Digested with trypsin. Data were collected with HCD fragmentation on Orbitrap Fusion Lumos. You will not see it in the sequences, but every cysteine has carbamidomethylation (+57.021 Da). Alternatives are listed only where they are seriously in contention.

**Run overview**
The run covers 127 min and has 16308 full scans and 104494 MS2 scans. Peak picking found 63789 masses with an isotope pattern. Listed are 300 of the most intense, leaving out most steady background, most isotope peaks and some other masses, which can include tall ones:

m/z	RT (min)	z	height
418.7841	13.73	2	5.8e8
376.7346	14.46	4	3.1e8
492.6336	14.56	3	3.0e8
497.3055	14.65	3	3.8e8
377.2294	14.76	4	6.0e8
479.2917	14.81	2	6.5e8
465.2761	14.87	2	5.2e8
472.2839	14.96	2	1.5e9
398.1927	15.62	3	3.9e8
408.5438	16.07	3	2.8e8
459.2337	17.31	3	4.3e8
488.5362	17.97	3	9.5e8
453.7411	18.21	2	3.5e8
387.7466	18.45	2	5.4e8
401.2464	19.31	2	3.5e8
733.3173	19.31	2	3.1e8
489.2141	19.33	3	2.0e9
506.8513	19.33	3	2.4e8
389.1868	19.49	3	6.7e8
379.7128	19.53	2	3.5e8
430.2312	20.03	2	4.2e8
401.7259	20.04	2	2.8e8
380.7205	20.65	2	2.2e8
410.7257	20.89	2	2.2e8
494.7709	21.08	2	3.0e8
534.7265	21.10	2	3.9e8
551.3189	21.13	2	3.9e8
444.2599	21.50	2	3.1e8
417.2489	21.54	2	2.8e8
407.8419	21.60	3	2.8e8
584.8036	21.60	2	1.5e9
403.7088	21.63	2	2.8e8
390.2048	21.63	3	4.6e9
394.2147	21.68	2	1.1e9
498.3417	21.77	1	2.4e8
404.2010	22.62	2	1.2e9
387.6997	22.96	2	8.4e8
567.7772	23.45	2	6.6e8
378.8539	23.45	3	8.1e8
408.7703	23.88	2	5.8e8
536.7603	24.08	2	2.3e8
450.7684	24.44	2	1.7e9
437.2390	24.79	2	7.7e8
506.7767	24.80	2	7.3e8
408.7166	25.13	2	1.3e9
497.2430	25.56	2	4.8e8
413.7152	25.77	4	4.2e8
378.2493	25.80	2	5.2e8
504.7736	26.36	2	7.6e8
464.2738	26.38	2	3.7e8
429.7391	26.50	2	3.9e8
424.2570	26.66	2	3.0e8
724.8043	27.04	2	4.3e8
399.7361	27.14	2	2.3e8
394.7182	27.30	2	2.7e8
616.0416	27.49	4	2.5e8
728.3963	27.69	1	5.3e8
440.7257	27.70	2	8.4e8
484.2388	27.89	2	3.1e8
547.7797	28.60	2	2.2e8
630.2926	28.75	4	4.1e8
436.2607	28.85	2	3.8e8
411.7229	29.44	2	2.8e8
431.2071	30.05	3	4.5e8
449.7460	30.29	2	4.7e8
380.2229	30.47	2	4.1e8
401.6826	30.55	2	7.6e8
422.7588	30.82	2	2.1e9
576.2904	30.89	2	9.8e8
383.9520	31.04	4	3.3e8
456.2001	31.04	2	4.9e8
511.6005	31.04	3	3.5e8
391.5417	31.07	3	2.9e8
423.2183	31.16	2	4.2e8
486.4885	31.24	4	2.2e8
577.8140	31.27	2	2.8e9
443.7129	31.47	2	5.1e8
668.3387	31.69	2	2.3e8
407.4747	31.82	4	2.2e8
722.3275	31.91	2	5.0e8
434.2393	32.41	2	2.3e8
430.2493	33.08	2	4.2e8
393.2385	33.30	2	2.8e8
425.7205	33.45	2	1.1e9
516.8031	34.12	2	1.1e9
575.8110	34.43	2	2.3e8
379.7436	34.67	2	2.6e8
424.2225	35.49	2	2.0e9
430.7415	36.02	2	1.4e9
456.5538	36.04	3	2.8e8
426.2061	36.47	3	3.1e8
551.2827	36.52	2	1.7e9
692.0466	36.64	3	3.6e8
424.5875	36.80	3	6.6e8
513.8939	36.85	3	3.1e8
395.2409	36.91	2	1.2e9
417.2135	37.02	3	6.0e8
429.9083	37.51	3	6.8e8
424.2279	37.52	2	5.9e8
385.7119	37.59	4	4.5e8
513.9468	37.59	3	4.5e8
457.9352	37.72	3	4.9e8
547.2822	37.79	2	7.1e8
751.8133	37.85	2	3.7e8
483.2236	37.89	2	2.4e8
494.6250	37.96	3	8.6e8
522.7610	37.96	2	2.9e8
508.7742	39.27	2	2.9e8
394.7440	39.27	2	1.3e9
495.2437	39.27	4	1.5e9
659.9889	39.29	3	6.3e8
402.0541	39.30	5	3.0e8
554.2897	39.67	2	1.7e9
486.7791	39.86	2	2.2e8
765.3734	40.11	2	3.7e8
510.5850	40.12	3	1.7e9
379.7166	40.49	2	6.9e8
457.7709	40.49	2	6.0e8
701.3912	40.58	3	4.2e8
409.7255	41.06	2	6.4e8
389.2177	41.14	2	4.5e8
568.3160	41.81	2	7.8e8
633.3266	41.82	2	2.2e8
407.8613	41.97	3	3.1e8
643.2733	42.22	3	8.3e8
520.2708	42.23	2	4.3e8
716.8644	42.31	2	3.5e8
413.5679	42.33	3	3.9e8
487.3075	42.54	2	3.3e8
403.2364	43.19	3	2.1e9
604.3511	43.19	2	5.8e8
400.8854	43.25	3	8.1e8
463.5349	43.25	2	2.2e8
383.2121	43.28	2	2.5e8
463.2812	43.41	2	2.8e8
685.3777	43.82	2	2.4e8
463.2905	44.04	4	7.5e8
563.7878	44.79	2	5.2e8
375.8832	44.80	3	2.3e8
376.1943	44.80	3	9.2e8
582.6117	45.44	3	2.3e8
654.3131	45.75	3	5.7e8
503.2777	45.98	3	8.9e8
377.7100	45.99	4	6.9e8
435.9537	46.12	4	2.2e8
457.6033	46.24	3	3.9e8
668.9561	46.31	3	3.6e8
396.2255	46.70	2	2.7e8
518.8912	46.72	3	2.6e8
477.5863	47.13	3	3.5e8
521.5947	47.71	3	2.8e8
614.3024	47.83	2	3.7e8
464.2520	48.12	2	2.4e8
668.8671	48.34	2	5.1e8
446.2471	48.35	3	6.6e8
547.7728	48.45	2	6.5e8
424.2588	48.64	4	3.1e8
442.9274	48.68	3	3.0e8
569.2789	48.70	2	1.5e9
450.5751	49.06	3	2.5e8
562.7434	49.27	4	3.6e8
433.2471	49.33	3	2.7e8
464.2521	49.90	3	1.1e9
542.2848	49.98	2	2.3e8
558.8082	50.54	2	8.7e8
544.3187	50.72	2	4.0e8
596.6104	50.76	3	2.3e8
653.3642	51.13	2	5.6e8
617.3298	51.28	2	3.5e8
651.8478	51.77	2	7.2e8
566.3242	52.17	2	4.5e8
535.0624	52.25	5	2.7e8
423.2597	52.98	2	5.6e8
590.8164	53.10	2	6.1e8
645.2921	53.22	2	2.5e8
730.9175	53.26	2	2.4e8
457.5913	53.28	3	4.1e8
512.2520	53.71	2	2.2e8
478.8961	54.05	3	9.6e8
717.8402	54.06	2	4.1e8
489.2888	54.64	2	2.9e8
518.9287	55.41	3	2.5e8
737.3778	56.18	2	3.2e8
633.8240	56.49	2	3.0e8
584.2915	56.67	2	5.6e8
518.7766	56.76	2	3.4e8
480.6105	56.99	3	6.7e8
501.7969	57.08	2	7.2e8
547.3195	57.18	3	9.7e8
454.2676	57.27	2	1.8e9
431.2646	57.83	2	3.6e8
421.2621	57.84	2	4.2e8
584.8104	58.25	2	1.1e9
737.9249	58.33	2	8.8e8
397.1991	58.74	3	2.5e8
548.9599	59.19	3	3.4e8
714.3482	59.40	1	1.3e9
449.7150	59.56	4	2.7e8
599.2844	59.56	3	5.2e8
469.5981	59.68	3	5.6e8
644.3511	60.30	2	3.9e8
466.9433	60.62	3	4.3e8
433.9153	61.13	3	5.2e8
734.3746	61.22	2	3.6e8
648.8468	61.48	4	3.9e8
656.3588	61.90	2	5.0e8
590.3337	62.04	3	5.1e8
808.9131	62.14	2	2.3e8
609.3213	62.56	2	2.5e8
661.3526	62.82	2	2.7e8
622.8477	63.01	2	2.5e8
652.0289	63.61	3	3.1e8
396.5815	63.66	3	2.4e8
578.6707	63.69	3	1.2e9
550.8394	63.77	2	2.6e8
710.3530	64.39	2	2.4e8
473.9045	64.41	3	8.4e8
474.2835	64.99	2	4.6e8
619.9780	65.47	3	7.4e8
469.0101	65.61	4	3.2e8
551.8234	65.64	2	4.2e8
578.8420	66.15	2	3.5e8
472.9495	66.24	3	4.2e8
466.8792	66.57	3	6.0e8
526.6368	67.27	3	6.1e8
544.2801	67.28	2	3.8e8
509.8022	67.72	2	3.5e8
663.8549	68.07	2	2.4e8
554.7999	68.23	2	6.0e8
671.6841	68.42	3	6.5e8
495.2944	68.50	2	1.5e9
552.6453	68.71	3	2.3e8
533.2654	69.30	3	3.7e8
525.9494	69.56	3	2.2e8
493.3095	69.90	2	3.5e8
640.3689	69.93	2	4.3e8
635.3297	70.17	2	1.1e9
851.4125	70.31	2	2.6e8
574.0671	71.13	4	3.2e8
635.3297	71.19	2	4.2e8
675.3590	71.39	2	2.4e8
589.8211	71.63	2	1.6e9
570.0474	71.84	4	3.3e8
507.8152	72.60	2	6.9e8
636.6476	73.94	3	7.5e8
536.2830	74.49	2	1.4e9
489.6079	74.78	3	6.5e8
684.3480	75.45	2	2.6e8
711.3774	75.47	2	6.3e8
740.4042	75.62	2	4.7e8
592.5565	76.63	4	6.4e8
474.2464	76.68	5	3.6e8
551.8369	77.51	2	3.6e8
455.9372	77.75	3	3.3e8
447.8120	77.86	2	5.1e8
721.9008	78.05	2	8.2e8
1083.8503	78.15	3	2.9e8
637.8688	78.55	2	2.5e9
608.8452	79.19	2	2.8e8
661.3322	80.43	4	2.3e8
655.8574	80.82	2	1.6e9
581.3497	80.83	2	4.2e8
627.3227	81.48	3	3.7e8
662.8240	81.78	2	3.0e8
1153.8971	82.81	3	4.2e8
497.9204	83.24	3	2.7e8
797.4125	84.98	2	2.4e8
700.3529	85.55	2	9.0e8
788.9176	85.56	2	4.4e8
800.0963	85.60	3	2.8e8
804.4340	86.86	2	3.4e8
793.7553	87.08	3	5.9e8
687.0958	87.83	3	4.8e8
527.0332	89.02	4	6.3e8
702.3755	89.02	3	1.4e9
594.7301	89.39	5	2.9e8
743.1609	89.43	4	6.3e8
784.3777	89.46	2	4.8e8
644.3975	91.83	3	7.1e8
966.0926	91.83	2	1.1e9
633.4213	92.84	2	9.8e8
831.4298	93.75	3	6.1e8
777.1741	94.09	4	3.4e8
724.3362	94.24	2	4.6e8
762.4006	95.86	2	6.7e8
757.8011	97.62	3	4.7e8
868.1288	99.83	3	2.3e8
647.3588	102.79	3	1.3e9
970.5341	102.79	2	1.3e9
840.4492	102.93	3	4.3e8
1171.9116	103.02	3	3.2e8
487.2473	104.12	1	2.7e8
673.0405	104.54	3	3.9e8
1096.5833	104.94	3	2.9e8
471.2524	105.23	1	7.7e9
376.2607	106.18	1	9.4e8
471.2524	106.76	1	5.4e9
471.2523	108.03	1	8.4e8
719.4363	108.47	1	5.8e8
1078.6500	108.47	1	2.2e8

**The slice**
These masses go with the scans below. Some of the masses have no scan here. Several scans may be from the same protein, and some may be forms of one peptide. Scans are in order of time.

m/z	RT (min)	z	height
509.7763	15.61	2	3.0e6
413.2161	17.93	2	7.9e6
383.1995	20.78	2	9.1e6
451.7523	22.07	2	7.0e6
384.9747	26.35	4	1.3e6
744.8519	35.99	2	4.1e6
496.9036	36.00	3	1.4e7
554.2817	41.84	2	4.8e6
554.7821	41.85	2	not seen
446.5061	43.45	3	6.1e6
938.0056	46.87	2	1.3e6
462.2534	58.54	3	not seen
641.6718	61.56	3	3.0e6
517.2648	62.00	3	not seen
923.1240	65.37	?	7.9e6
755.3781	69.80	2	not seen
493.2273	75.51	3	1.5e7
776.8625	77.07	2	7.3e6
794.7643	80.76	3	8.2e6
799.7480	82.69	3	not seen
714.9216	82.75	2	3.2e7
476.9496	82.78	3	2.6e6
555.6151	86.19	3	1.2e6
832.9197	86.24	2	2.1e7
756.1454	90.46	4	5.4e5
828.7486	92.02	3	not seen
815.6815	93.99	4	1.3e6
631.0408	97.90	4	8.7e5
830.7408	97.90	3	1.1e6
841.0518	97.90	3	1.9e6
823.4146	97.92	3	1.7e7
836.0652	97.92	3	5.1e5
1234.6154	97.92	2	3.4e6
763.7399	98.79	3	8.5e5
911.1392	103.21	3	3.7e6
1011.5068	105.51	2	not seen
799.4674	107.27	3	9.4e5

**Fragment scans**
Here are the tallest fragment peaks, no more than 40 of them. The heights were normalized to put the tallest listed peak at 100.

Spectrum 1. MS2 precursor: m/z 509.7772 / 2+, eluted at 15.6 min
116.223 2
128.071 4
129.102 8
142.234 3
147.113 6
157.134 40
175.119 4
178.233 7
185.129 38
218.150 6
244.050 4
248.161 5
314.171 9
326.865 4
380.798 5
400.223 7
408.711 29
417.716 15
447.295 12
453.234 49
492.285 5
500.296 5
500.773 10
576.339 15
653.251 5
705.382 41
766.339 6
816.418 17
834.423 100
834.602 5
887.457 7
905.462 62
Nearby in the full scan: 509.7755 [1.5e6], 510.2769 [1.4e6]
Identified fragments: 147.113 (y1 +K); 218.150 (y2 +A); 447.295 (y4 +TK); 576.339 (y5 +E); 705.382 (y6 +E); 834.423 (y7 +E); 417.716 (y7^2+); 905.462 (y8 +A); 453.234 (y8^2+); 185.129 (b2 +LA); 314.171 (b3 +E); 129.102 (y1-H2O); 816.418 (y7-H2O); 408.711 (y7-H2O^2+); 887.457 (y8-H2O); 157.134 (a2); 500.773 (parent-H2O^2+)
First choice: LAEEETKAK (99%)

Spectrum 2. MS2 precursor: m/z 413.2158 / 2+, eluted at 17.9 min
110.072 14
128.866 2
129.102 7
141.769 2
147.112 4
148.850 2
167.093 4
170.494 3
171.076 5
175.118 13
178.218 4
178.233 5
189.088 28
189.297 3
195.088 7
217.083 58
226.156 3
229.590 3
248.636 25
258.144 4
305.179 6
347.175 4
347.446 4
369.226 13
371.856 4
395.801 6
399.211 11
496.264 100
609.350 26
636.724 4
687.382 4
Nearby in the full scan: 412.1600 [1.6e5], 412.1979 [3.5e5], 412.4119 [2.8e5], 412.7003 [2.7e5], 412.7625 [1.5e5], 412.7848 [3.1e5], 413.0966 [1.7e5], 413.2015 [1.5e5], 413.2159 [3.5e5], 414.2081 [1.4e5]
Identified fragments: 175.118 (y1 +R); 399.211 (y3 +SH); 496.264 (y4 +P); 248.636 (y4^2+); 609.350 (y5 +L); 305.179 (y5^2+); 217.083 (b2 +SE); 189.088 (a2); 110.072 (immonium H)
First choice: SELPSHR (90%)

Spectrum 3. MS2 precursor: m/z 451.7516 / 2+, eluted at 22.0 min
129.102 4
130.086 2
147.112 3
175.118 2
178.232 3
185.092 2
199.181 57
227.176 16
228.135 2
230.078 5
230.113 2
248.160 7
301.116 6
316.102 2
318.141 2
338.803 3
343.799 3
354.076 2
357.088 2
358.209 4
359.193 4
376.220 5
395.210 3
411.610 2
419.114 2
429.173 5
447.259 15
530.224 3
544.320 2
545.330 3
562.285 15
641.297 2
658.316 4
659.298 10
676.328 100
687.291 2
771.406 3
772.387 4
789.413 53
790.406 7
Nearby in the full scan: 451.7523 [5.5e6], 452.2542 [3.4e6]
Identified fragments: 147.112 (y1 +K); 248.160 (y2 +T); 376.220 (y3 +Q); 447.259 (y4 +A); 562.285 (y5 +D); 676.328 (y6 +N); 789.413 (y7 +L); 395.210 (y7^2+); 227.176 (b2 +IL); 129.102 (y1-H2O); 130.086 (y1-NH3); 358.209 (y3-H2O); 359.193 (y3-NH3); 658.316 (y6-H2O); 659.298 (y6-NH3); 771.406 (y7-H2O); 772.387 (y7-NH3); 199.181 (a2); 228.135 (internal LN); 230.078 (internal ND); 230.113 (internal QT); 301.116 (internal NDA); 429.173 (internal NDAQ)
First choice: ILNDAQTK (99%)

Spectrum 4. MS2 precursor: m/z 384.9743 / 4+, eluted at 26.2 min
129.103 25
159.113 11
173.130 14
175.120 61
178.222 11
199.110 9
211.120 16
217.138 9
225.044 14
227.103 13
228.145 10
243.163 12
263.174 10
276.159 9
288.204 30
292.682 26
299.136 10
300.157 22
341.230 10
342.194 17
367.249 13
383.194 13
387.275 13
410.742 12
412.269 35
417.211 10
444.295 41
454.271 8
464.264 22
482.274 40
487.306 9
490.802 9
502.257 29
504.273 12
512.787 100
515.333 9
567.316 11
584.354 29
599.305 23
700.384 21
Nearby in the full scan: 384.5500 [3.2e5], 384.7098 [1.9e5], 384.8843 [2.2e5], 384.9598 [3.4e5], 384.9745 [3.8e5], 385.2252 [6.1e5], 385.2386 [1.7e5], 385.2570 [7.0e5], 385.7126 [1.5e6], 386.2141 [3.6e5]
Identified fragments: 175.120 (y1 +R); 700.384 (y7); 464.264 (y9^2+ +AR); 512.787 (y10^2+ +P); 342.194 (y10^3+); 228.145 (b2 +AR); 341.230 (b3 +L); 412.269 (b4 +A); 504.273 (y10-NH3^2+); 211.120 (b2-NH3); 410.742 (b8-NH3^2+)
First choice: ARLATPARPGATQAR (99%)

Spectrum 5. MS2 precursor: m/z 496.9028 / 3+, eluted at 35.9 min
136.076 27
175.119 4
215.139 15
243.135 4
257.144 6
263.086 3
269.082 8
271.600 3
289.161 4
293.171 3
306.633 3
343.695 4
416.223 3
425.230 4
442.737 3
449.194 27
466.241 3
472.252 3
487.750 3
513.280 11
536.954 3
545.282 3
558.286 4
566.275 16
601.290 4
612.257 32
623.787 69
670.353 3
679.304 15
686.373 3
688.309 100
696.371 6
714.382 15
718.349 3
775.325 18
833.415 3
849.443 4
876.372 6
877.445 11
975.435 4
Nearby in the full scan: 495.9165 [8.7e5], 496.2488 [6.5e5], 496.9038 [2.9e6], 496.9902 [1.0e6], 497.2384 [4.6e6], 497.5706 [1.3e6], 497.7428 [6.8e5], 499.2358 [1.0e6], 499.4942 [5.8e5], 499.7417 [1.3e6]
Identified fragments: 175.119 (y1 +R); 289.161 (y2 +N); 449.194 (y3 +C); 612.257 (y4 +Y); 306.633 (y4^2+); 775.325 (y5 +Y); 876.372 (y6 +T); 975.435 (y7 +V); 566.275 (y8^2+ +R); 623.787 (y9^2+ +D); 688.309 (y10^2+ +E); 243.135 (b2 +LE); 714.382 (b6); 877.445 (b7 +Y); 679.304 (y10-H2O^2+); 696.371 (b6-H2O); 215.139 (a2); 472.252 (internal DRVT); 136.076 (immonium Y)
First choice: LEDRVTYYCNR (99%)

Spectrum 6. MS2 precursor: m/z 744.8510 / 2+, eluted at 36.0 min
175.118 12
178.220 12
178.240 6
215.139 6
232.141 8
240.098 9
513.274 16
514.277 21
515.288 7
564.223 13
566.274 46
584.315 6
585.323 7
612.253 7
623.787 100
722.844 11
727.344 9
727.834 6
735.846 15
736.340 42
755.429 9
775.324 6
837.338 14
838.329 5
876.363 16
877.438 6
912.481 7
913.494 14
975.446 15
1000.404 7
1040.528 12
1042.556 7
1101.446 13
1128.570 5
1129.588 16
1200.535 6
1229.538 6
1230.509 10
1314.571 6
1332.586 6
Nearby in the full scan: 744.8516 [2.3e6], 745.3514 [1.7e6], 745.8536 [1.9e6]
Same neutral mass as scan 5, in a different charge state and at about the same time. The peaks in common include that scan's b7, y1, y4, y5, y6, y7, y8^2+ and y9^2+.
Identified fragments: 175.118 (y1 +R); 612.253 (y4 +YCN); 775.324 (y5 +Y); 876.363 (y6 +T); 975.446 (y7 +V); 566.274 (y8^2+ +R); 623.787 (y9^2+ +D); 877.438 (b7); 1200.535 (b9 +YC); 1314.571 (b10 +N); 1229.538 (y9-NH3); 215.139 (a2); 735.846 (parent-H2O^2+); 736.340 (parent-NH3^2+)
First choice: LEDRVTYYCNR (99%)

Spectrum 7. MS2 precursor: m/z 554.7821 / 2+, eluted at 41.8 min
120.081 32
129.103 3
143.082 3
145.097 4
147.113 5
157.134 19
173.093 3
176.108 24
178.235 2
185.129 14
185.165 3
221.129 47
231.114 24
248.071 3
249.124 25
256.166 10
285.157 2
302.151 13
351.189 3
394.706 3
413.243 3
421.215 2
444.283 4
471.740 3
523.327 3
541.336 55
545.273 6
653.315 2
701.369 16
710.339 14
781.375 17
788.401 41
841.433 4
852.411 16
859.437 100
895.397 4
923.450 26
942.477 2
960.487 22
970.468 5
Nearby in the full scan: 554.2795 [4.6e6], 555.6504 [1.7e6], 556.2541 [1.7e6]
Identified fragments: 147.113 (y1 +K); 444.283 (y4 +PSI); 541.336 (y5 +P); 701.369 (y6 +C); 351.189 (y6^2+); 788.401 (y7 +S); 394.706 (y7^2+); 859.437 (y8 +A); 960.487 (y9 +T); 249.124 (b2 +FT); 129.103 (y1-H2O); 523.327 (y5-H2O); 841.433 (y8-H2O); 421.215 (y8-H2O^2+); 942.477 (y9-H2O); 471.740 (y9-H2O^2+); 231.114 (b2-H2O); 302.151 (b3-H2O); 221.129 (a2); 545.273 (parent-H2O^2+); 145.097 (internal TA-CO); 173.093 (internal TA); 248.071 (internal SC); 120.081 (immonium F)
First choice: FTASCPPSIK via the M+1 peak (99%)

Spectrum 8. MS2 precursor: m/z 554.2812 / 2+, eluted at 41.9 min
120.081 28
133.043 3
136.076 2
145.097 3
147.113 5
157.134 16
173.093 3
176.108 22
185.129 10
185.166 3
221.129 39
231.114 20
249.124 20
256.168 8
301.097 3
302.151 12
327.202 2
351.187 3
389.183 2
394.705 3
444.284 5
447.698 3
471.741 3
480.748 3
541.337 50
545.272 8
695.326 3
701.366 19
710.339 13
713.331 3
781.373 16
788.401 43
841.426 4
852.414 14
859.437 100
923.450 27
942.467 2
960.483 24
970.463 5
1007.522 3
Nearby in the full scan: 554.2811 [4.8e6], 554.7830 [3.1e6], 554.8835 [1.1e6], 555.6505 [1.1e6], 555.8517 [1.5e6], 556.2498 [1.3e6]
Identified fragments: 147.113 (y1 +K); 444.284 (y4 +PSI); 541.337 (y5 +P); 701.366 (y6 +C); 351.187 (y6^2+); 788.401 (y7 +S); 394.705 (y7^2+); 859.437 (y8 +A); 960.483 (y9 +T); 480.748 (y9^2+); 249.124 (b2 +FT); 841.426 (y8-H2O); 942.467 (y9-H2O); 471.741 (y9-H2O^2+); 231.114 (b2-H2O); 302.151 (b3-H2O); 389.183 (b4-H2O); 221.129 (a2); 545.272 (parent-H2O^2+); 145.097 (internal TA-CO); 173.093 (internal TA); 120.081 (immonium F); 133.043 (immonium C(cam))
First choice: FTASCPPSIK (99%)
Apparently also in the isolation window: ALAAAGYDVEK/2 at m/z 554.29, with 185.129 (b2); 256.168 (b3); 327.202 (b4); 710.339 (y6); 781.373 (y7); 852.414 (y8); 923.450 (y9)

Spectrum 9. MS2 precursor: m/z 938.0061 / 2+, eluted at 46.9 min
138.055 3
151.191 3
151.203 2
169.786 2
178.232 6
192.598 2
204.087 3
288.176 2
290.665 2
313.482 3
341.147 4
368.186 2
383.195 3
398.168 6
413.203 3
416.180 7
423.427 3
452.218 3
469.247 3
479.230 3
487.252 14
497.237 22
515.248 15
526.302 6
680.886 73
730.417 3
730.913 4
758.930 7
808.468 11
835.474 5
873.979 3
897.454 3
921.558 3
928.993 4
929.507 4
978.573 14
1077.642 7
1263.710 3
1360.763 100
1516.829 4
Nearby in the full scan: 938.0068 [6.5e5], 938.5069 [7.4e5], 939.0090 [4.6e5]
Identified fragments: 526.302 (y6); 808.468 (y9 +GPK); 921.558 (y10 +L); 978.573 (y11 +G); 1077.642 (y12 +V); 1263.710 (y14 +GE); 1360.763 (y15 +P); 680.886 (y15^2+); 730.417 (y16^2+ +V); 1516.829 (y17 +G); 758.930 (y17^2+); 873.979 (y19^2+ +TE); 416.180 (b5); 515.248 (b6 +V); 341.147 (b4-H2O); 398.168 (b5-H2O); 497.237 (b6-H2O); 487.252 (a6); 928.993 (parent-H2O^2+); 929.507 (parent-NH3^2+); 383.195 (internal EGVP); 730.913 (y16^2+ M+1)
First choice: GATEGVPGEVGLGPKPGAGPK (99%)

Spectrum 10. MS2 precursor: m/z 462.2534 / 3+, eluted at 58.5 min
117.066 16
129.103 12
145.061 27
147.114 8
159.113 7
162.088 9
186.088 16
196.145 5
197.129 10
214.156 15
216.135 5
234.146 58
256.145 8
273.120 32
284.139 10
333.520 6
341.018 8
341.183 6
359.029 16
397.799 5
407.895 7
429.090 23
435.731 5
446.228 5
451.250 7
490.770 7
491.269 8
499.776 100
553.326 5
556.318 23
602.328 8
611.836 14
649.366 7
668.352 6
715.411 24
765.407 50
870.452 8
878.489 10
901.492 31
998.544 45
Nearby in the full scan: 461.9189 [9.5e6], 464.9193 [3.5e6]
Identified fragments: 147.114 (y1 +K); 234.146 (y2 +S); 446.228 (y4 +PD); 602.328 (y5 +R); 715.411 (y6 +L); 901.492 (y7 +W); 451.250 (y7^2+); 998.544 (y8 +P); 499.776 (y8^2+); 556.318 (y9^2+ +L); 145.061 (b2 +SG); 273.120 (b3 +Q); 129.103 (y1-H2O); 216.135 (y2-H2O); 490.770 (y8-H2O^2+); 611.836 (y10-NH3^2+); 117.066 (a2); 186.088 (internal GQ); 256.145 (internal PW-CO); 284.139 (internal PW); 553.326 (internal PWLR); 765.407 (internal PWLRPD); 491.269 (y8-H2O^2+ M+1)
First choice: SGQLPWLRPDSK via the M+1 peak (99%)

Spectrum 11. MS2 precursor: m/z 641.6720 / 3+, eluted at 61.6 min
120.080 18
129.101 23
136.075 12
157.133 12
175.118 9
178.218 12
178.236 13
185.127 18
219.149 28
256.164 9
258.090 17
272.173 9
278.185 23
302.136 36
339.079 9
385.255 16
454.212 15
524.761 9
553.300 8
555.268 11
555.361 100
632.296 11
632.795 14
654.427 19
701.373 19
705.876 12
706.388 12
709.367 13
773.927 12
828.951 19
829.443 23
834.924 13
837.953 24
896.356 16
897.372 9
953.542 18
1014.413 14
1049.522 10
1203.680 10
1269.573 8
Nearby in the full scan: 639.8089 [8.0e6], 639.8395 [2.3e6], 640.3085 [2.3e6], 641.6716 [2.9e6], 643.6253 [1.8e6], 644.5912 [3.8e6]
Identified fragments: 175.118 (y1 +R); 555.361 (y5); 278.185 (y5^2+); 654.427 (y6 +V); 953.542 (y10); 705.876 (y14^2+); 185.127 (b2 +AL); 256.164 (b3 +A); 709.367 (b7); 1269.573 (b13); 157.133 (a2); 454.212 (internal PCPV)
First choice: ALAPCPVTCGGGQVPLAVR (90%)

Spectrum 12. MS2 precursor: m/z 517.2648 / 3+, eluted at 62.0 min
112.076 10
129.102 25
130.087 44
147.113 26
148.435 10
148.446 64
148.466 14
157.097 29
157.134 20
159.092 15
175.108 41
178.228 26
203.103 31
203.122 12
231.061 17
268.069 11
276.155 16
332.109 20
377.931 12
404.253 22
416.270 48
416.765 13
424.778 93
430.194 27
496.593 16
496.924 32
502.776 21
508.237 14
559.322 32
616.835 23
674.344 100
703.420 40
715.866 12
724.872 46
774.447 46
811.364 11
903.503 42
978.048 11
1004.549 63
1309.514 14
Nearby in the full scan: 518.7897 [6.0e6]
Identified fragments: 147.113 (y1 +K); 276.155 (y2 +E); 404.253 (y3 +K); 703.420 (y5 +WL); 774.447 (y6 +A); 903.503 (y7 +E); 1004.549 (y8 +T); 502.776 (y8^2+); 559.322 (y9^2+ +L); 616.835 (y10^2+ +D); 674.344 (y11^2+ +D); 724.872 (y12^2+ +T); 203.103 (b2 +TT); 129.102 (y1-H2O); 130.087 (y1-NH3); 715.866 (y12-H2O^2+); 175.108 (a2); 231.061 (internal DD); 332.109 (internal TDD); 159.092 (immonium W)
First choice: TTDDLTEAWLKEK (99%)

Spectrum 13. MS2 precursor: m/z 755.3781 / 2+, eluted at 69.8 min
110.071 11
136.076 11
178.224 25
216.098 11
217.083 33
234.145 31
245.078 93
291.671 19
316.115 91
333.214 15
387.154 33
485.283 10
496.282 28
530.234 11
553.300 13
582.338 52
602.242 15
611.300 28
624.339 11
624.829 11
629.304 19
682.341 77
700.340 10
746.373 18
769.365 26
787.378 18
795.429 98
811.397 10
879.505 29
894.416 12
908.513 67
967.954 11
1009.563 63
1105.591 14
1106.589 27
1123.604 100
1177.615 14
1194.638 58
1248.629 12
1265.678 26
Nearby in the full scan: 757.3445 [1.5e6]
Identified fragments: 234.145 (y2 +SK); 333.214 (y3 +V); 496.282 (y4 +Y); 611.300 (y5 +D); 682.341 (y6 +A); 795.429 (y7 +L); 908.513 (y8 +L); 1009.563 (y9 +T); 1123.604 (y10 +N); 1194.638 (y11 +A); 1265.678 (y12 +A); 245.078 (b2 +DE); 316.115 (b3 +A); 387.154 (b4 +A); 602.242 (b6 +NT); 1105.591 (y10-H2O); 1106.589 (y10-NH3); 553.300 (y10-H2O^2+); 1177.615 (y11-NH3); 624.339 (y12-H2O^2+); 624.829 (y12-NH3^2+); 217.083 (a2); 746.373 (parent-H2O^2+); 216.098 (internal NT); 136.076 (immonium Y)
First choice: DEAANTLLADYVSK (99%)

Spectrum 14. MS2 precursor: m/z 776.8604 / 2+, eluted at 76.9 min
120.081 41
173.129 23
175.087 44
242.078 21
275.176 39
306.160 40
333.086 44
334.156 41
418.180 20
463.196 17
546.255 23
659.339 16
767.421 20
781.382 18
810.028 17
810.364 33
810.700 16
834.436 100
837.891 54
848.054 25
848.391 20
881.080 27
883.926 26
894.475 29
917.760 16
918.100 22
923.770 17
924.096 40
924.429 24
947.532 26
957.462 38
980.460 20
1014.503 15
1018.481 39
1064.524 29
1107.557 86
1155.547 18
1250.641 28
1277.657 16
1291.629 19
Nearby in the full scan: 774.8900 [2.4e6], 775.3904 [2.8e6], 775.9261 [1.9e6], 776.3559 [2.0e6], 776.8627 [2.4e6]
Identified fragments: 834.436 (y7); 1107.557 (y9 +CL); 1277.657 (y11 +GI); 333.086 (b3 +DCG); 120.081 (immonium F)
First choice: DCGICLPENFSIK (90%)

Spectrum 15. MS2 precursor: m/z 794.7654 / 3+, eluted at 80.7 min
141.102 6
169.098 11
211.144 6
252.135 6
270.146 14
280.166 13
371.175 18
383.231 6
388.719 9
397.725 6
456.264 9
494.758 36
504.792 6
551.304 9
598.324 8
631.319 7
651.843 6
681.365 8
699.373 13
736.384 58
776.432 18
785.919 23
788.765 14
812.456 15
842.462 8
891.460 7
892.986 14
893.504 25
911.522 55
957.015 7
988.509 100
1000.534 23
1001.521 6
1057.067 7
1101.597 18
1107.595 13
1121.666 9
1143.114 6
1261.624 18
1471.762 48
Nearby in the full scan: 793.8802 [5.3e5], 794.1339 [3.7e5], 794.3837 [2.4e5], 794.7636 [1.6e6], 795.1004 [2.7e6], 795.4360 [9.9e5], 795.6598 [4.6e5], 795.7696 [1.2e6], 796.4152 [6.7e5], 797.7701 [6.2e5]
Identified fragments: 776.432 (y7); 388.719 (y7^2+); 891.460 (y8 +D); 988.509 (y9 +P); 494.758 (y9^2+); 1101.597 (y10 +L); 551.304 (y10^2+); 1261.624 (y11 +C); 631.319 (y11^2+); 1471.762 (y13 +PI); 736.384 (y13^2+); 785.919 (y14^2+ +V); 842.462 (y15^2+ +I); 892.986 (y16^2+ +T); 957.015 (y17^2+ +Q); 1000.534 (y18^2+ +S); 1057.067 (y19^2+ +L); 1107.595 (y20^2+ +T); 1143.114 (y21^2+ +A); 169.098 (b2 +PA); 270.146 (b3 +T); 383.231 (b4 +L); 598.324 (b6 +SQ); 699.373 (b7 +T); 812.456 (b8 +I); 911.522 (b9 +V); 1121.666 (b11 +PI); 252.135 (b3-H2O); 681.365 (b7-H2O); 893.504 (b9-H2O); 141.102 (a2); 788.765 (parent-H2O^3+); 211.144 (internal PI); 371.175 (internal PIC)
First choice: PATLSQTIVPICLPDSGLSERK (99%)

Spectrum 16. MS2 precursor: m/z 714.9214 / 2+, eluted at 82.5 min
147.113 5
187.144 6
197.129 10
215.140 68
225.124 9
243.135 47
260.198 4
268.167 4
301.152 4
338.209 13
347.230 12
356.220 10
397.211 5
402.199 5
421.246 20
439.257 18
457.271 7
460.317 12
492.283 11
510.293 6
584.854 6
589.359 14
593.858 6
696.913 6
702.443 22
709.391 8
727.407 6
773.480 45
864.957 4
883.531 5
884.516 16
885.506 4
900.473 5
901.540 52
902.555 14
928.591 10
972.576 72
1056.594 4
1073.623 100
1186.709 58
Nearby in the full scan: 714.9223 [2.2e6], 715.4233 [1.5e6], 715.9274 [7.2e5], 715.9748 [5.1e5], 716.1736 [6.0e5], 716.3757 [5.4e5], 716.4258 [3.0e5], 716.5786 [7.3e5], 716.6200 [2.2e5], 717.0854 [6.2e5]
Identified fragments: 147.113 (y1 +K); 260.198 (y2 +L); 347.230 (y3 +S); 460.317 (y4 +L); 589.359 (y5 +E); 702.443 (y6 +L); 773.480 (y7 +A); 901.540 (y8 +Q); 972.576 (y9 +A); 1073.623 (y10 +T); 1186.709 (y11 +L); 593.858 (y11^2+); 243.135 (b2 +EI); 356.220 (b3 +L); 457.271 (b4 +T); 727.407 (b7 +AQA); 883.531 (y8-H2O); 884.516 (y8-NH3); 1056.594 (y10-NH3); 584.854 (y11-H2O^2+); 225.124 (b2-H2O); 338.209 (b3-H2O); 439.257 (b4-H2O); 510.293 (b5-H2O); 709.391 (b7-H2O); 215.140 (a2); 301.152 (internal TAQ)
First choice: EILTAQALELSLK (99%)

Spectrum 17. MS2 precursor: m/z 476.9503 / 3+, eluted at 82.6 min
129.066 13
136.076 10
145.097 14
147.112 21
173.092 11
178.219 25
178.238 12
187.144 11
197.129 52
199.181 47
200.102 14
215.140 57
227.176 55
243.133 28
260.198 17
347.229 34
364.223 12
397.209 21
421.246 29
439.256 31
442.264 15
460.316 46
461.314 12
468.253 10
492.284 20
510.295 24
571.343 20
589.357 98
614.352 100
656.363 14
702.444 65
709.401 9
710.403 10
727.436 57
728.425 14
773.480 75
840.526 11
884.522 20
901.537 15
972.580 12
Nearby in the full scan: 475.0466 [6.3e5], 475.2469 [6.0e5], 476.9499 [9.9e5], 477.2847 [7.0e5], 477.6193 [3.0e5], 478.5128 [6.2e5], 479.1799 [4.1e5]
Same neutral mass as scan 16, at another charge and at about the same time. The peaks in common include scan 16's y2, y3, y4, y5, y6, y7, y8 and y9.
Identified fragments: 147.112 (y1 +K); 260.198 (y2 +L); 347.229 (y3 +S); 460.316 (y4 +L); 589.357 (y5 +E); 702.444 (y6 +L); 773.480 (y7 +A); 901.537 (y8 +Q); 972.580 (y9 +A); 243.133 (b2 +EI); 656.363 (b6); 571.343 (y5-H2O); 884.522 (y8-NH3); 442.264 (y8-H2O^2+); 439.256 (b4-H2O); 510.295 (b5-H2O); 709.401 (b7-H2O); 215.140 (a2); 145.097 (internal TA-CO); 173.092 (internal TA); 199.181 (internal IL-CO); 200.102 (internal AQ); 227.176 (internal IL)
First choice: EILTAQALELSLK (99%)

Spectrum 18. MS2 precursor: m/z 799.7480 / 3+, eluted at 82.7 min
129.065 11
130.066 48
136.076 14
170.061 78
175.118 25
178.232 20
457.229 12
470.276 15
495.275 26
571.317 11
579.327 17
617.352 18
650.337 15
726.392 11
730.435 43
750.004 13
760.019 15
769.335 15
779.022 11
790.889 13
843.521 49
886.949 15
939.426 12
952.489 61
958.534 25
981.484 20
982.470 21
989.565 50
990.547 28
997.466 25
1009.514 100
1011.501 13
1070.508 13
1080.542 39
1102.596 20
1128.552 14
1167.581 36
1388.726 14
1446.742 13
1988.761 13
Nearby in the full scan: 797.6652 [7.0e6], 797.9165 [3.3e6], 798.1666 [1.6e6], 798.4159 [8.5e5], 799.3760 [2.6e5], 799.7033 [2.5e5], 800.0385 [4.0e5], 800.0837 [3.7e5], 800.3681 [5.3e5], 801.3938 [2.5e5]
Identified fragments: 175.118 (y1 +R); 579.327 (y4 +QYI); 726.392 (y5 +F); 952.489 (y7 +PE); 1009.514 (y8 +G); 1080.542 (y9 +A); 1167.581 (y10 +S); 470.276 (b4); 617.352 (b5 +F); 730.435 (b6 +L); 843.521 (b7 +I); 958.534 (b8 +D); 1102.596 (b10 +GS); 1388.726 (b13 +QSA); 769.335 (y14-NH3^2+); 650.337 (b12-H2O^2+); 129.065 (internal AG); 136.076 (immonium Y)
First choice: RDVVFLIDGSQSAGPEFQYIR (99%)

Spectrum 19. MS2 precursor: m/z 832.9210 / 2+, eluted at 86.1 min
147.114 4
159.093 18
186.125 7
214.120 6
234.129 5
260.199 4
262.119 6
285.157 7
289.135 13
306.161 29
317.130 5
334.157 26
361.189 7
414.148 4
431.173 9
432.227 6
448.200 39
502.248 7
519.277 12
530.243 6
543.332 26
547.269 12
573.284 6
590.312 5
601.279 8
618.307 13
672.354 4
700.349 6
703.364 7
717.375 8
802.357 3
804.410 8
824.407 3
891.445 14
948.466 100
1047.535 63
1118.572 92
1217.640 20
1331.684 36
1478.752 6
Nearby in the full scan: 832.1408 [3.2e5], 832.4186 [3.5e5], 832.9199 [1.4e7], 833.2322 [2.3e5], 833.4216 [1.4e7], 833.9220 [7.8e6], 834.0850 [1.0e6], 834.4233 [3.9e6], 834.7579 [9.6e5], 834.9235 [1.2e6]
Identified fragments: 147.114 (y1 +K); 260.199 (y2 +L); 543.332 (y4 +PW); 703.364 (y5 +C); 804.410 (y6 +T); 891.445 (y7 +S); 948.466 (y8 +G); 1047.535 (y9 +V); 1118.572 (y10 +A); 1217.640 (y11 +V); 1331.684 (y12 +N); 1478.752 (y13 +F); 334.157 (b2 +WF); 448.200 (b3 +N); 547.269 (b4 +V); 618.307 (b5 +A); 717.375 (b6 +V); 431.173 (b3-NH3); 530.243 (b4-NH3); 601.279 (b5-NH3); 700.349 (b6-NH3); 306.161 (a2); 519.277 (a4); 590.312 (a5); 824.407 (parent-NH3^2+); 186.125 (internal NV-CO); 214.120 (internal NV); 262.119 (internal FN); 285.157 (internal NVA); 361.189 (internal FNV); 432.227 (internal FNVA); 159.093 (immonium W)
First choice: WFNVAVGSTCPWLK (99%)

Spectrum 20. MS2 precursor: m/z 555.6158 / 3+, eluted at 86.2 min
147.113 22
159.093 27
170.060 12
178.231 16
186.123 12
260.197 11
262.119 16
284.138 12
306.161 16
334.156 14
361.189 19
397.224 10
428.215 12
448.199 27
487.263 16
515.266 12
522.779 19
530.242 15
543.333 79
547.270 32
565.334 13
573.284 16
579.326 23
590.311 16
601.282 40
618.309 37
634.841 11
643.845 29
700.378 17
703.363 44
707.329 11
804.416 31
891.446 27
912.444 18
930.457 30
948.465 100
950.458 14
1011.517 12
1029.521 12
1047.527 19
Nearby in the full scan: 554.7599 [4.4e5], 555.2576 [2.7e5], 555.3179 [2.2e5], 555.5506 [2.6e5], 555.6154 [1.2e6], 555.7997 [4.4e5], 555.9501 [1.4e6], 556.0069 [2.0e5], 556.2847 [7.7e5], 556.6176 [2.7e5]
The same neutral mass as scan 19, at another charge and at about the same time. Recurring here: scan 19's y1, y2, y4, y5, y6, y7, y8 and y9.
Identified fragments: 147.113 (y1 +K); 260.197 (y2 +L); 543.333 (y4 +PW); 703.363 (y5 +C); 804.416 (y6 +T); 891.446 (y7 +S); 948.465 (y8 +G); 1047.527 (y9 +V); 334.156 (b2 +WF); 448.199 (b3 +N); 547.270 (b4 +V); 618.309 (b5 +A); 930.457 (y8-H2O); 1029.521 (y9-H2O); 515.266 (y9-H2O^2+); 530.242 (b4-NH3); 601.282 (b5-NH3); 306.161 (a2); 590.311 (a5); 262.119 (internal FN); 284.138 (internal PW); 361.189 (internal FNV); 397.224 (internal PWL); 159.093 (immonium W)
First choice: WFNVAVGSTCPWLK (99%)

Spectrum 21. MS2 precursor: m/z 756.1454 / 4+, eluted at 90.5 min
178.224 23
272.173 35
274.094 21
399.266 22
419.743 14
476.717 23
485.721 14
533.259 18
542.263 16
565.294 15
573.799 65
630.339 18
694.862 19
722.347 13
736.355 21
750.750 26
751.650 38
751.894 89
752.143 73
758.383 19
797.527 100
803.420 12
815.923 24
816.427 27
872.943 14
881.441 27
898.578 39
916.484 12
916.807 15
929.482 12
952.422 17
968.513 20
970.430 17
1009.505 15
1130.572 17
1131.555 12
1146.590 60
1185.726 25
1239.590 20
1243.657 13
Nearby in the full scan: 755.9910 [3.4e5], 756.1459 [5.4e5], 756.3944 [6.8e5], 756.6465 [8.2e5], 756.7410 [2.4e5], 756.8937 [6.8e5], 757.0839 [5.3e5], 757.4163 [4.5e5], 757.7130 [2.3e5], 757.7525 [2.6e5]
Identified fragments: 722.347 (y5); 1146.590 (y9); 573.799 (y9^2+); 630.339 (y10^2+ +I); 694.862 (y11^2+ +E); 815.923 (y13^2+ +EI); 881.441 (y14^2+ +M); 803.420 (b6-NH3); 1130.572 (b9-NH3); 565.294 (b9-H2O^2+); 1243.657 (b10-NH3); 872.943 (b14-H2O^2+); 929.482 (b15-H2O^2+); 751.650 (parent-H2O^4+); 751.894 (parent-NH3^4+); 752.143 (parent-NH3^4+ M+1); 816.427 (y13^2+ M+1)
First choice: QFLQRFPETLMEIEIPIVDHHICR (90%)
Apparently also in the isolation window: IPSGCPEQTLSSLTPVVILTR/3 at m/z 756.75, with 797.527 (y7); 898.578 (y8); 970.430 (b9); 1185.726 (y11)

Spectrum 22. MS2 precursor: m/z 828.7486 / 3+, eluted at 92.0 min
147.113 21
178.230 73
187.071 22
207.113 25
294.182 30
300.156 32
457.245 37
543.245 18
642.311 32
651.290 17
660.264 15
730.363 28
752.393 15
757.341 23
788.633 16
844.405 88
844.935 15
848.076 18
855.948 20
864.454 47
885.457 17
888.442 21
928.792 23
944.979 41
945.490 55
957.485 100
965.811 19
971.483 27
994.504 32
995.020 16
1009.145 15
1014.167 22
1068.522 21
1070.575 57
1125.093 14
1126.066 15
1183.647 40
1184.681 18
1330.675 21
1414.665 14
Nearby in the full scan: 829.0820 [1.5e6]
Identified fragments: 147.113 (y1 +K); 294.182 (y2 +F); 457.245 (y3 +Y); 730.363 (y5 +CL); 844.405 (y6 +N); 957.485 (y7 +L); 1070.575 (y8 +L); 1183.647 (y9 +L); 1330.675 (y10 +M[+15.9949]); 864.454 (y14^2+); 971.483 (y16^2+ +VD); 187.071 (b2 +DA); 300.156 (b3 +L); 543.245 (b5 +QD); 642.311 (b6 +V); 757.341 (b7 +D); 1414.665 (b13); 855.948 (y14-NH3^2+)
First choice: DALQDVDPATQM[+15.9949]LLLNCLYFK (99%)

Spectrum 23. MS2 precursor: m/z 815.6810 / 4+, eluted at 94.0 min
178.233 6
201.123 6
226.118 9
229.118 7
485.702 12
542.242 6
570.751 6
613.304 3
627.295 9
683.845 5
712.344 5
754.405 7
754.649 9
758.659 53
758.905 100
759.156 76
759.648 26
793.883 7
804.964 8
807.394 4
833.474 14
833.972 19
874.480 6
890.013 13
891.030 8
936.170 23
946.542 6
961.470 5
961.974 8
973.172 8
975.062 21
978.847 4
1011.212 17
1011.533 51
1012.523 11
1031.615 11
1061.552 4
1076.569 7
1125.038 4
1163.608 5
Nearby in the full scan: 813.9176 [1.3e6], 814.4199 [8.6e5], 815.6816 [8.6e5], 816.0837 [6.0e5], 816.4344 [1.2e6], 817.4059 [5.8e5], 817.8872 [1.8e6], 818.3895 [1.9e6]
Identified fragments: 804.964 (y14^2+); 833.474 (y15^2+ +G); 890.013 (y16^2+ +L); 946.542 (y17^2+ +I); 975.062 (y18^2+ +G); 1031.615 (y19^2+ +L); 936.170 (y25^3+); 978.847 (y26^3+ +Q); 1011.212 (y27^3+ +P); 758.659 (y27^4+); 229.118 (b2 +LD); 201.123 (a2); 758.905 (y27^4+ M+1); 759.156 (y27^4+ M+2); 833.972 (y15^2+ M+1)
First choice: LDPQGEYEEHLGILGPVIRAEVDDVIQVR (90%)

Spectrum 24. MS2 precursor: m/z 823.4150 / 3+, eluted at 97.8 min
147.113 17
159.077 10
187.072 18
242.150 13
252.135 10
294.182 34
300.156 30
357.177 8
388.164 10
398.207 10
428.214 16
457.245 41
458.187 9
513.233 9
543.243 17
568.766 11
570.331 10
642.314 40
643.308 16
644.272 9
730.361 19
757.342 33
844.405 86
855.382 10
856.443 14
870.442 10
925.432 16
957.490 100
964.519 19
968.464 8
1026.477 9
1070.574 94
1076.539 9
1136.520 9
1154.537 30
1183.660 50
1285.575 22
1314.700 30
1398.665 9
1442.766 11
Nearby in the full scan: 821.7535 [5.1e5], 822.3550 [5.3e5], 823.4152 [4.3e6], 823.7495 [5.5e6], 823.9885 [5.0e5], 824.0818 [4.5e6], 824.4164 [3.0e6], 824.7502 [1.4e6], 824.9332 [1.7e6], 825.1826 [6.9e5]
Relative to scan 22, the neutral mass is about 16.00 Da lighter. The peaks in common include that scan's y1, y2, y3, y5, y6, y7, y8 and y9. Shifted by that mass: scan 22's b13 to 1398.665, y10 to 1314.700.
Identified fragments: 147.113 (y1 +K); 294.182 (y2 +F); 457.245 (y3 +Y); 570.331 (y4 +L); 730.361 (y5 +C); 844.405 (y6 +N); 957.490 (y7 +L); 1070.574 (y8 +L); 1183.660 (y9 +L); 1314.700 (y10 +M); 1442.766 (y11 +Q); 187.072 (b2 +DA); 300.156 (b3 +L); 428.214 (b4 +Q); 543.243 (b5 +D); 642.314 (b6 +V); 757.342 (b7 +D); 925.432 (b9 +PA); 1026.477 (b10 +T); 1154.537 (b11 +Q); 1285.575 (b12 +M); 1398.665 (b13 +L); 1076.539 (y18-NH3^2+); 1136.520 (b11-H2O); 159.077 (a2); 242.150 (internal LQ); 357.177 (internal LQD); 388.164 (internal LNC); 398.207 (internal PATQ); 458.187 (internal QDVD)
First choice: DALQDVDPATQMLLLNCLYFK (99%)

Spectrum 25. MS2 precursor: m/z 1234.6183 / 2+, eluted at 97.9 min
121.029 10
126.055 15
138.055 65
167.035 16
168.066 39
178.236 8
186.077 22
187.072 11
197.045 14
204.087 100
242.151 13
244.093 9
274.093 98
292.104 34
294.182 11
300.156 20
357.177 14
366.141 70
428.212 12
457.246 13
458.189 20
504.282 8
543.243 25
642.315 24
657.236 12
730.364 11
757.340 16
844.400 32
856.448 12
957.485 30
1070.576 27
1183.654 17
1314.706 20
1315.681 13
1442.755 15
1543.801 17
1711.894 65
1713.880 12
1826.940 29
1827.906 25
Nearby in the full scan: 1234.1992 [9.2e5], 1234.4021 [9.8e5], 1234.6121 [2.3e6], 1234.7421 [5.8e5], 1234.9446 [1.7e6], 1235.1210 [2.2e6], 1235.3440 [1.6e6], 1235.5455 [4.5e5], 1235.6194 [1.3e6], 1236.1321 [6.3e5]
Same neutral mass as scan 24, in a different charge state and at about the same time. Shared peaks include that scan's y3, y5, y6, y7, y8, y9, y10 and y11.
Identified fragments: 294.182 (y2 +FK); 457.246 (y3 +Y); 730.364 (y5 +CL); 844.400 (y6 +N); 957.485 (y7 +L); 1070.576 (y8 +L); 1183.654 (y9 +L); 1314.706 (y10 +M); 1442.755 (y11 +Q); 1543.801 (y12 +T); 1711.894 (y14 +PA); 856.448 (y14^2+); 1826.940 (y15 +D); 187.072 (b2 +DA); 300.156 (b3 +L); 428.212 (b4 +Q); 543.243 (b5 +D); 642.315 (b6 +V); 757.340 (b7 +D); 357.177 (internal LQD); 458.189 (internal QDVD)
First choice: DALQDVDPATQMLLLNCLYFK (99%)

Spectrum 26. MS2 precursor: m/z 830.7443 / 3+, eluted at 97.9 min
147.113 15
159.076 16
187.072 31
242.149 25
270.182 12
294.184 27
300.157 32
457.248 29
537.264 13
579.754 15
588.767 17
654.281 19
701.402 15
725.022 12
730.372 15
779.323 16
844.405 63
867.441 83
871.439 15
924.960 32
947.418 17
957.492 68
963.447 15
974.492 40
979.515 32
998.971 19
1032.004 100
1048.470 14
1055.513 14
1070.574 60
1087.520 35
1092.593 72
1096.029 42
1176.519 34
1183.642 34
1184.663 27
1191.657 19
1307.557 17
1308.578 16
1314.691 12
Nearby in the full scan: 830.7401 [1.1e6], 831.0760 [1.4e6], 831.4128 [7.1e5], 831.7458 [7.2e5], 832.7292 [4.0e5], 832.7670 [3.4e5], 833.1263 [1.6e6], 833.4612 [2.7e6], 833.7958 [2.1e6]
Relative to scan 24, this peptide measures about 21.99 Da heavier. Recurring here: scan 24's y2, y3, y5, y6, y7, y8, y9 and y10. Shifted by that mass: that scan's b7 to 779.323, b9 to 947.418, b10 to 1048.470, b11 to 1176.519, b12 to 1307.557.
Identified fragments: 147.113 (y1 +K); 294.184 (y2 +F); 457.248 (y3 +Y); 730.372 (y5 +CL); 844.405 (y6 +N); 957.492 (y7 +L); 1070.574 (y8 +L); 1183.642 (y9 +L); 1314.691 (y10 +M); 924.960 (y15^2+); 974.492 (y16^2+ +V); 1032.004 (y17^2+ +D); 1096.029 (y18^2+ +Q); 187.072 (b2 +DA); 300.157 (b3 +L); 779.323 (b7); 947.418 (b9 +PA); 1048.470 (b10 +T); 1176.519 (b11 +Q); 1307.557 (b12 +M); 1087.520 (y18-NH3^2+); 159.076 (a2); 242.149 (internal LQ)
First choice: DALQDVDPATQMLLLNCLYFK with a sodium ion in place of a proton (+21.982 Da); the site is not settled (90%)

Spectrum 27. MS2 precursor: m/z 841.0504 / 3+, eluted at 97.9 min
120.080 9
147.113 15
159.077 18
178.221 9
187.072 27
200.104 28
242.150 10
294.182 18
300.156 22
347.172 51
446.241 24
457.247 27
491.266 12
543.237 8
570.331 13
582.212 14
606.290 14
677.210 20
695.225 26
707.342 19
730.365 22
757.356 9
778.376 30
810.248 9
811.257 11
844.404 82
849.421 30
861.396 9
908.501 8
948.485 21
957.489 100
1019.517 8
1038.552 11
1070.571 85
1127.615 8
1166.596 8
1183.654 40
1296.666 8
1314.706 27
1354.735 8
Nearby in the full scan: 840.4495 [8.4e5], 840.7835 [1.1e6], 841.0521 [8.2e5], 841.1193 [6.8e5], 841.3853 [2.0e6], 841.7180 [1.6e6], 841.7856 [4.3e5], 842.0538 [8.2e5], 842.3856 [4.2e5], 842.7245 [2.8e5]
Relative to scan 24, the neutral mass is about 52.91 Da heavier. Recurring here: that scan's y3, y4, y5, y6, y7, y8, y9 and y10. Moved by the same mass: that scan's b6 to 695.225, b7 to 810.248.
Identified fragments: 147.113 (y1 +K); 294.182 (y2 +F); 457.247 (y3 +Y); 570.331 (y4 +L); 730.365 (y5 +C); 844.404 (y6 +N); 957.489 (y7 +L); 1070.571 (y8 +L); 1183.654 (y9 +L); 1314.706 (y10 +M); 187.072 (b2 +DA); 300.156 (b3 +L); 695.225 (b6 +QD[+52.9115]V); 810.248 (b7 +D); 677.210 (b6-H2O); 159.077 (a2); 242.150 (internal LQ); 120.080 (immonium F)
First choice: DALQDVDPATQMLLLNCLYFK and an iron(III) ion in place of three protons (+52.911 Da), position not fixed by the fragments (90%)

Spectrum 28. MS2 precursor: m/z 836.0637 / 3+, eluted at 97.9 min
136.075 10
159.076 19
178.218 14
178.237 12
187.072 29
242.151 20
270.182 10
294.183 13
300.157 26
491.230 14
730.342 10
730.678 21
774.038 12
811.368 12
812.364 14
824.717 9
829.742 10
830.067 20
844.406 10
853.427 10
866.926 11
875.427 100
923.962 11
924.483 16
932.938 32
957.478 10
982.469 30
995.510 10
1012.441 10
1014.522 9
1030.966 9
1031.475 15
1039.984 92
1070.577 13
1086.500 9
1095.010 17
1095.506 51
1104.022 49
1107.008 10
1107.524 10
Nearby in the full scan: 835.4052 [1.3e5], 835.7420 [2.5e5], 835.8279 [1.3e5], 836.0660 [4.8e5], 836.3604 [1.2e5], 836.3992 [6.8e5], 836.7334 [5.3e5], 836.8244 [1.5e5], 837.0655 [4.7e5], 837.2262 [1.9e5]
Identified fragments: 294.183 (y2 +FK); 844.406 (y6); 957.478 (y7 +L); 1070.577 (y8 +L); 932.938 (y15^2+); 982.469 (y16^2+ +V); 1039.984 (y17^2+ +D); 1104.022 (y18^2+ +Q); 774.038 (y19^3+ +L); 187.072 (b2 +DA); 300.157 (b3 +L); 1031.475 (y17-NH3^2+); 1095.010 (y18-H2O^2+); 1095.506 (y18-NH3^2+); 159.076 (a2); 830.067 (parent-H2O^3+); 242.151 (internal LQ); 136.075 (immonium Y)
First choice: DALQDVDPATQMLLLNCLYFK plus a calcium ion in place of two protons (+37.947 Da), site not determined (40%); or anything else (60%)

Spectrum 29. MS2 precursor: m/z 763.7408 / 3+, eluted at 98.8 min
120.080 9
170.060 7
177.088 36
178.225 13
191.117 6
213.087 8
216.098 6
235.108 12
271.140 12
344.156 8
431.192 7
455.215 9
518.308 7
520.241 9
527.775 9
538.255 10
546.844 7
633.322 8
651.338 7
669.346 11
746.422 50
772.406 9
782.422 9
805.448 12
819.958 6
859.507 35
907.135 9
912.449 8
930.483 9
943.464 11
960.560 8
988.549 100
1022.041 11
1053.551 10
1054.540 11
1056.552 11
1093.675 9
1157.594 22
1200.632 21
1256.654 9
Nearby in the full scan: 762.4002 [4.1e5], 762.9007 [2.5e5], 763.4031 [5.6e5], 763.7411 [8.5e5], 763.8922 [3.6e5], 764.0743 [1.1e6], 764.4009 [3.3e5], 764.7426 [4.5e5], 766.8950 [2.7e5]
Identified fragments: 177.088 (y2 +SA); 520.241 (y6); 633.322 (y7 +L); 518.308 (b4); 746.422 (b6 +ID); 859.507 (b7 +I); 988.549 (b8 +E); 1200.632 (b10 +PD); 772.406 (b13^2+ +IET); 960.560 (a8); 213.087 (internal PD); 216.098 (internal SQ); 344.156 (internal SQGA); 455.215 (internal DIEP); 669.346 (internal PDIETL); 120.080 (immonium F)
First choice: RFLTIDIEPDIETLLSQGASA (90%)

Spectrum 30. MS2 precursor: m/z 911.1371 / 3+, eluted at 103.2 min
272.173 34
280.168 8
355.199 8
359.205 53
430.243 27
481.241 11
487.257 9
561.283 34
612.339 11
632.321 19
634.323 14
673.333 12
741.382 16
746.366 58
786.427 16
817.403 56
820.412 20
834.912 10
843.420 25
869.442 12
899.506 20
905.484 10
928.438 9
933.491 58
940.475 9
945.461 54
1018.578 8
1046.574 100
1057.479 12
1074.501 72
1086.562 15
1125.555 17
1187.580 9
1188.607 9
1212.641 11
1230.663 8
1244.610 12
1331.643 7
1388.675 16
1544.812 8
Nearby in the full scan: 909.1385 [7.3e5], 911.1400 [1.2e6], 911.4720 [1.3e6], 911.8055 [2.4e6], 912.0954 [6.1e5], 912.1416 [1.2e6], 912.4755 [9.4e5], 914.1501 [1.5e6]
Identified fragments: 272.173 (y2 +PR); 359.205 (y3 +S); 430.243 (y4 +A); 561.283 (y5 +M); 632.321 (y6 +A); 746.366 (y7 +N); 817.403 (y8 +A); 945.461 (y9 +Q); 1074.501 (y10 +E); 1187.580 (y11 +L); 1244.610 (y12 +G); 1331.643 (y13 +S); 1388.675 (y14 +G); 843.420 (y17^2+ +PSL); 634.323 (b5); 820.412 (b6 +W); 933.491 (b7 +I); 1046.574 (b8 +I); 1230.663 (b10 +PS); 1544.812 (b14); 928.438 (y9-NH3); 1057.479 (y10-NH3); 834.912 (y17-NH3^2+); 1212.641 (b10-H2O); 1018.578 (a8); 355.199 (internal PSLG); 487.257 (internal PFIE); 673.333 (internal PFIEW); 786.427 (internal PFIEWI)
First choice: FPFIEWIIPSLGSGLEQANAMASPR (99%)

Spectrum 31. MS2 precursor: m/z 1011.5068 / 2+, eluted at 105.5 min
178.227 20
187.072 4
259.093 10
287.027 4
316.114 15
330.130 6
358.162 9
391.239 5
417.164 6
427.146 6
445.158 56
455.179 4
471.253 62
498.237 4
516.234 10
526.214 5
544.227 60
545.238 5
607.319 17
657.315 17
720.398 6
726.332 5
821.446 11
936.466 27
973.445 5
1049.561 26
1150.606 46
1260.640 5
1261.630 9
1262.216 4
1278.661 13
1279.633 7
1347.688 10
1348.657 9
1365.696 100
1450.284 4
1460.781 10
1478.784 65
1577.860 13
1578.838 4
Identified fragments: 391.239 (y3 +MIK); 607.319 (y5 +TD); 720.398 (y6 +I); 821.446 (y7 +T); 936.466 (y8 +D); 1049.561 (y9 +I); 1150.606 (y10 +T); 1278.661 (y11 +Q); 1365.696 (y12 +S); 1478.784 (y13 +I); 1577.860 (y14 +V); 187.072 (b2 +DA); 316.114 (b3 +E); 445.158 (b4 +E); 544.227 (b5 +V); 657.315 (b6 +I); 973.445 (b9 +SQT); 1260.640 (y11-H2O); 1261.630 (y11-NH3); 1347.688 (y12-H2O); 1348.657 (y12-NH3); 1460.781 (y13-H2O); 427.146 (b4-H2O); 526.214 (b5-H2O); 726.332 (b7-H2O); 417.164 (a4); 516.234 (a5); 259.093 (internal EE); 330.130 (internal AEE); 358.162 (internal EEV)
First choice: DAEEVISQTIDTITDMIK (99%)

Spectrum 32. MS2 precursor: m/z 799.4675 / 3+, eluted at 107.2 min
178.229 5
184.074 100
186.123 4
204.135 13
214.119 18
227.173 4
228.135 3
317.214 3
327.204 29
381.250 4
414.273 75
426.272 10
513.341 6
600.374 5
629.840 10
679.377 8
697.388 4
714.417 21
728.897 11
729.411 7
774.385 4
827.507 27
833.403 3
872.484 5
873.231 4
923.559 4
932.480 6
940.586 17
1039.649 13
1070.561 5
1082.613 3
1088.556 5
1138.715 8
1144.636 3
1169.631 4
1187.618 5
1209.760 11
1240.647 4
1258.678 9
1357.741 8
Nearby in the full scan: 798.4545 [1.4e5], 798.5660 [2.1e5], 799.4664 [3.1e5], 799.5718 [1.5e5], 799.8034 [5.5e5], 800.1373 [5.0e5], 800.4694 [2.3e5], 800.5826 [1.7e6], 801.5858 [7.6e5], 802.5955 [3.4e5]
Identified fragments: 204.135 (y2 +GK); 414.273 (y4 +PI); 513.341 (y5 +V); 600.374 (y6 +S); 714.417 (y7 +N); 827.507 (y8 +L); 940.586 (y9 +L); 1039.649 (y10 +V); 1138.715 (y11 +V); 1209.760 (y12 +A); 214.119 (b2 +VN); 327.204 (b3 +L); 426.272 (b4 +V); 872.484 (b8); 1088.556 (b10 +DT); 1258.678 (b12 +VA); 1357.741 (b13 +V); 697.388 (y7-NH3); 923.559 (y9-NH3); 1070.561 (b10-H2O); 1169.631 (b11-H2O); 186.123 (a2); 228.135 (internal NL)
First choice: VNLVFEGIDTVAVVLLNSVPIGK (99%)

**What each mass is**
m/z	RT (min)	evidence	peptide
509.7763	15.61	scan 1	LAEEETKAK
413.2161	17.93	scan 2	SELPSHR
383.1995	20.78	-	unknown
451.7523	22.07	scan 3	ILNDAQTK
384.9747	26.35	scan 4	ARLATPARPGATQAR
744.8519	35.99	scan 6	LEDRVTYYCNR
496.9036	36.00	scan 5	LEDRVTYYCNR
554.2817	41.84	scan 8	FTASCPPSIK
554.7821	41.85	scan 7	FTASCPPSIK via the M+1 peak
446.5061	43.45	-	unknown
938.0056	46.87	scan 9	GATEGVPGEVGLGPKPGAGPK
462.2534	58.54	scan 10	SGQLPWLRPDSK via the M+1 peak
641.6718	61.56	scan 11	ALAPCPVTCGGGQVPLAVR
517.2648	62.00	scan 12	TTDDLTEAWLKEK
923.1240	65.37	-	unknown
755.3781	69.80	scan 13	DEAANTLLADYVSK
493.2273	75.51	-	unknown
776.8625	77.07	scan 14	DCGICLPENFSIK
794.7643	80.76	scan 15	PATLSQTIVPICLPDSGLSERK
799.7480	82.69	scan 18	RDVVFLIDGSQSAGPEFQYIR
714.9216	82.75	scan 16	EILTAQALELSLK
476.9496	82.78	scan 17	EILTAQALELSLK
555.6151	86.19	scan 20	WFNVAVGSTCPWLK
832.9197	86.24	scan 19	WFNVAVGSTCPWLK
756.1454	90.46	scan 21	QFLQRFPETLMEIEIPIVDHHICR
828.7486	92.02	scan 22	DALQDVDPATQM[+15.9949]LLLNCLYFK
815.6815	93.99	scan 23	LDPQGEYEEHLGILGPVIRAEVDDVIQVR
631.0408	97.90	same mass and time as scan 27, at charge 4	DALQDVDPATQMLLLNCLYFK and an iron(III) ion in place of three protons (+52.911 Da), position not fixed by the fragments
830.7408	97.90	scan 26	DALQDVDPATQMLLLNCLYFK plus a sodium ion in place of a proton (+21.982 Da), site not determined
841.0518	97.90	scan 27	DALQDVDPATQMLLLNCLYFK and an iron(III) ion in place of three protons (+52.911 Da), position not fixed by the fragments
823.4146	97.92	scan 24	DALQDVDPATQMLLLNCLYFK
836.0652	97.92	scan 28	DALQDVDPATQMLLLNCLYFK with a calcium ion in place of two protons (+37.947 Da); the site is not settled (only a guess)
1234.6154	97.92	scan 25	DALQDVDPATQMLLLNCLYFK
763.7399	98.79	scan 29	RFLTIDIEPDIETLLSQGASA
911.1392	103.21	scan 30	FPFIEWIIPSLGSGLEQANAMASPR
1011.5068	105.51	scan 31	DAEEVISQTIDTITDMIK
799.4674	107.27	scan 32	VNLVFEGIDTVAVVLLNSVPIGK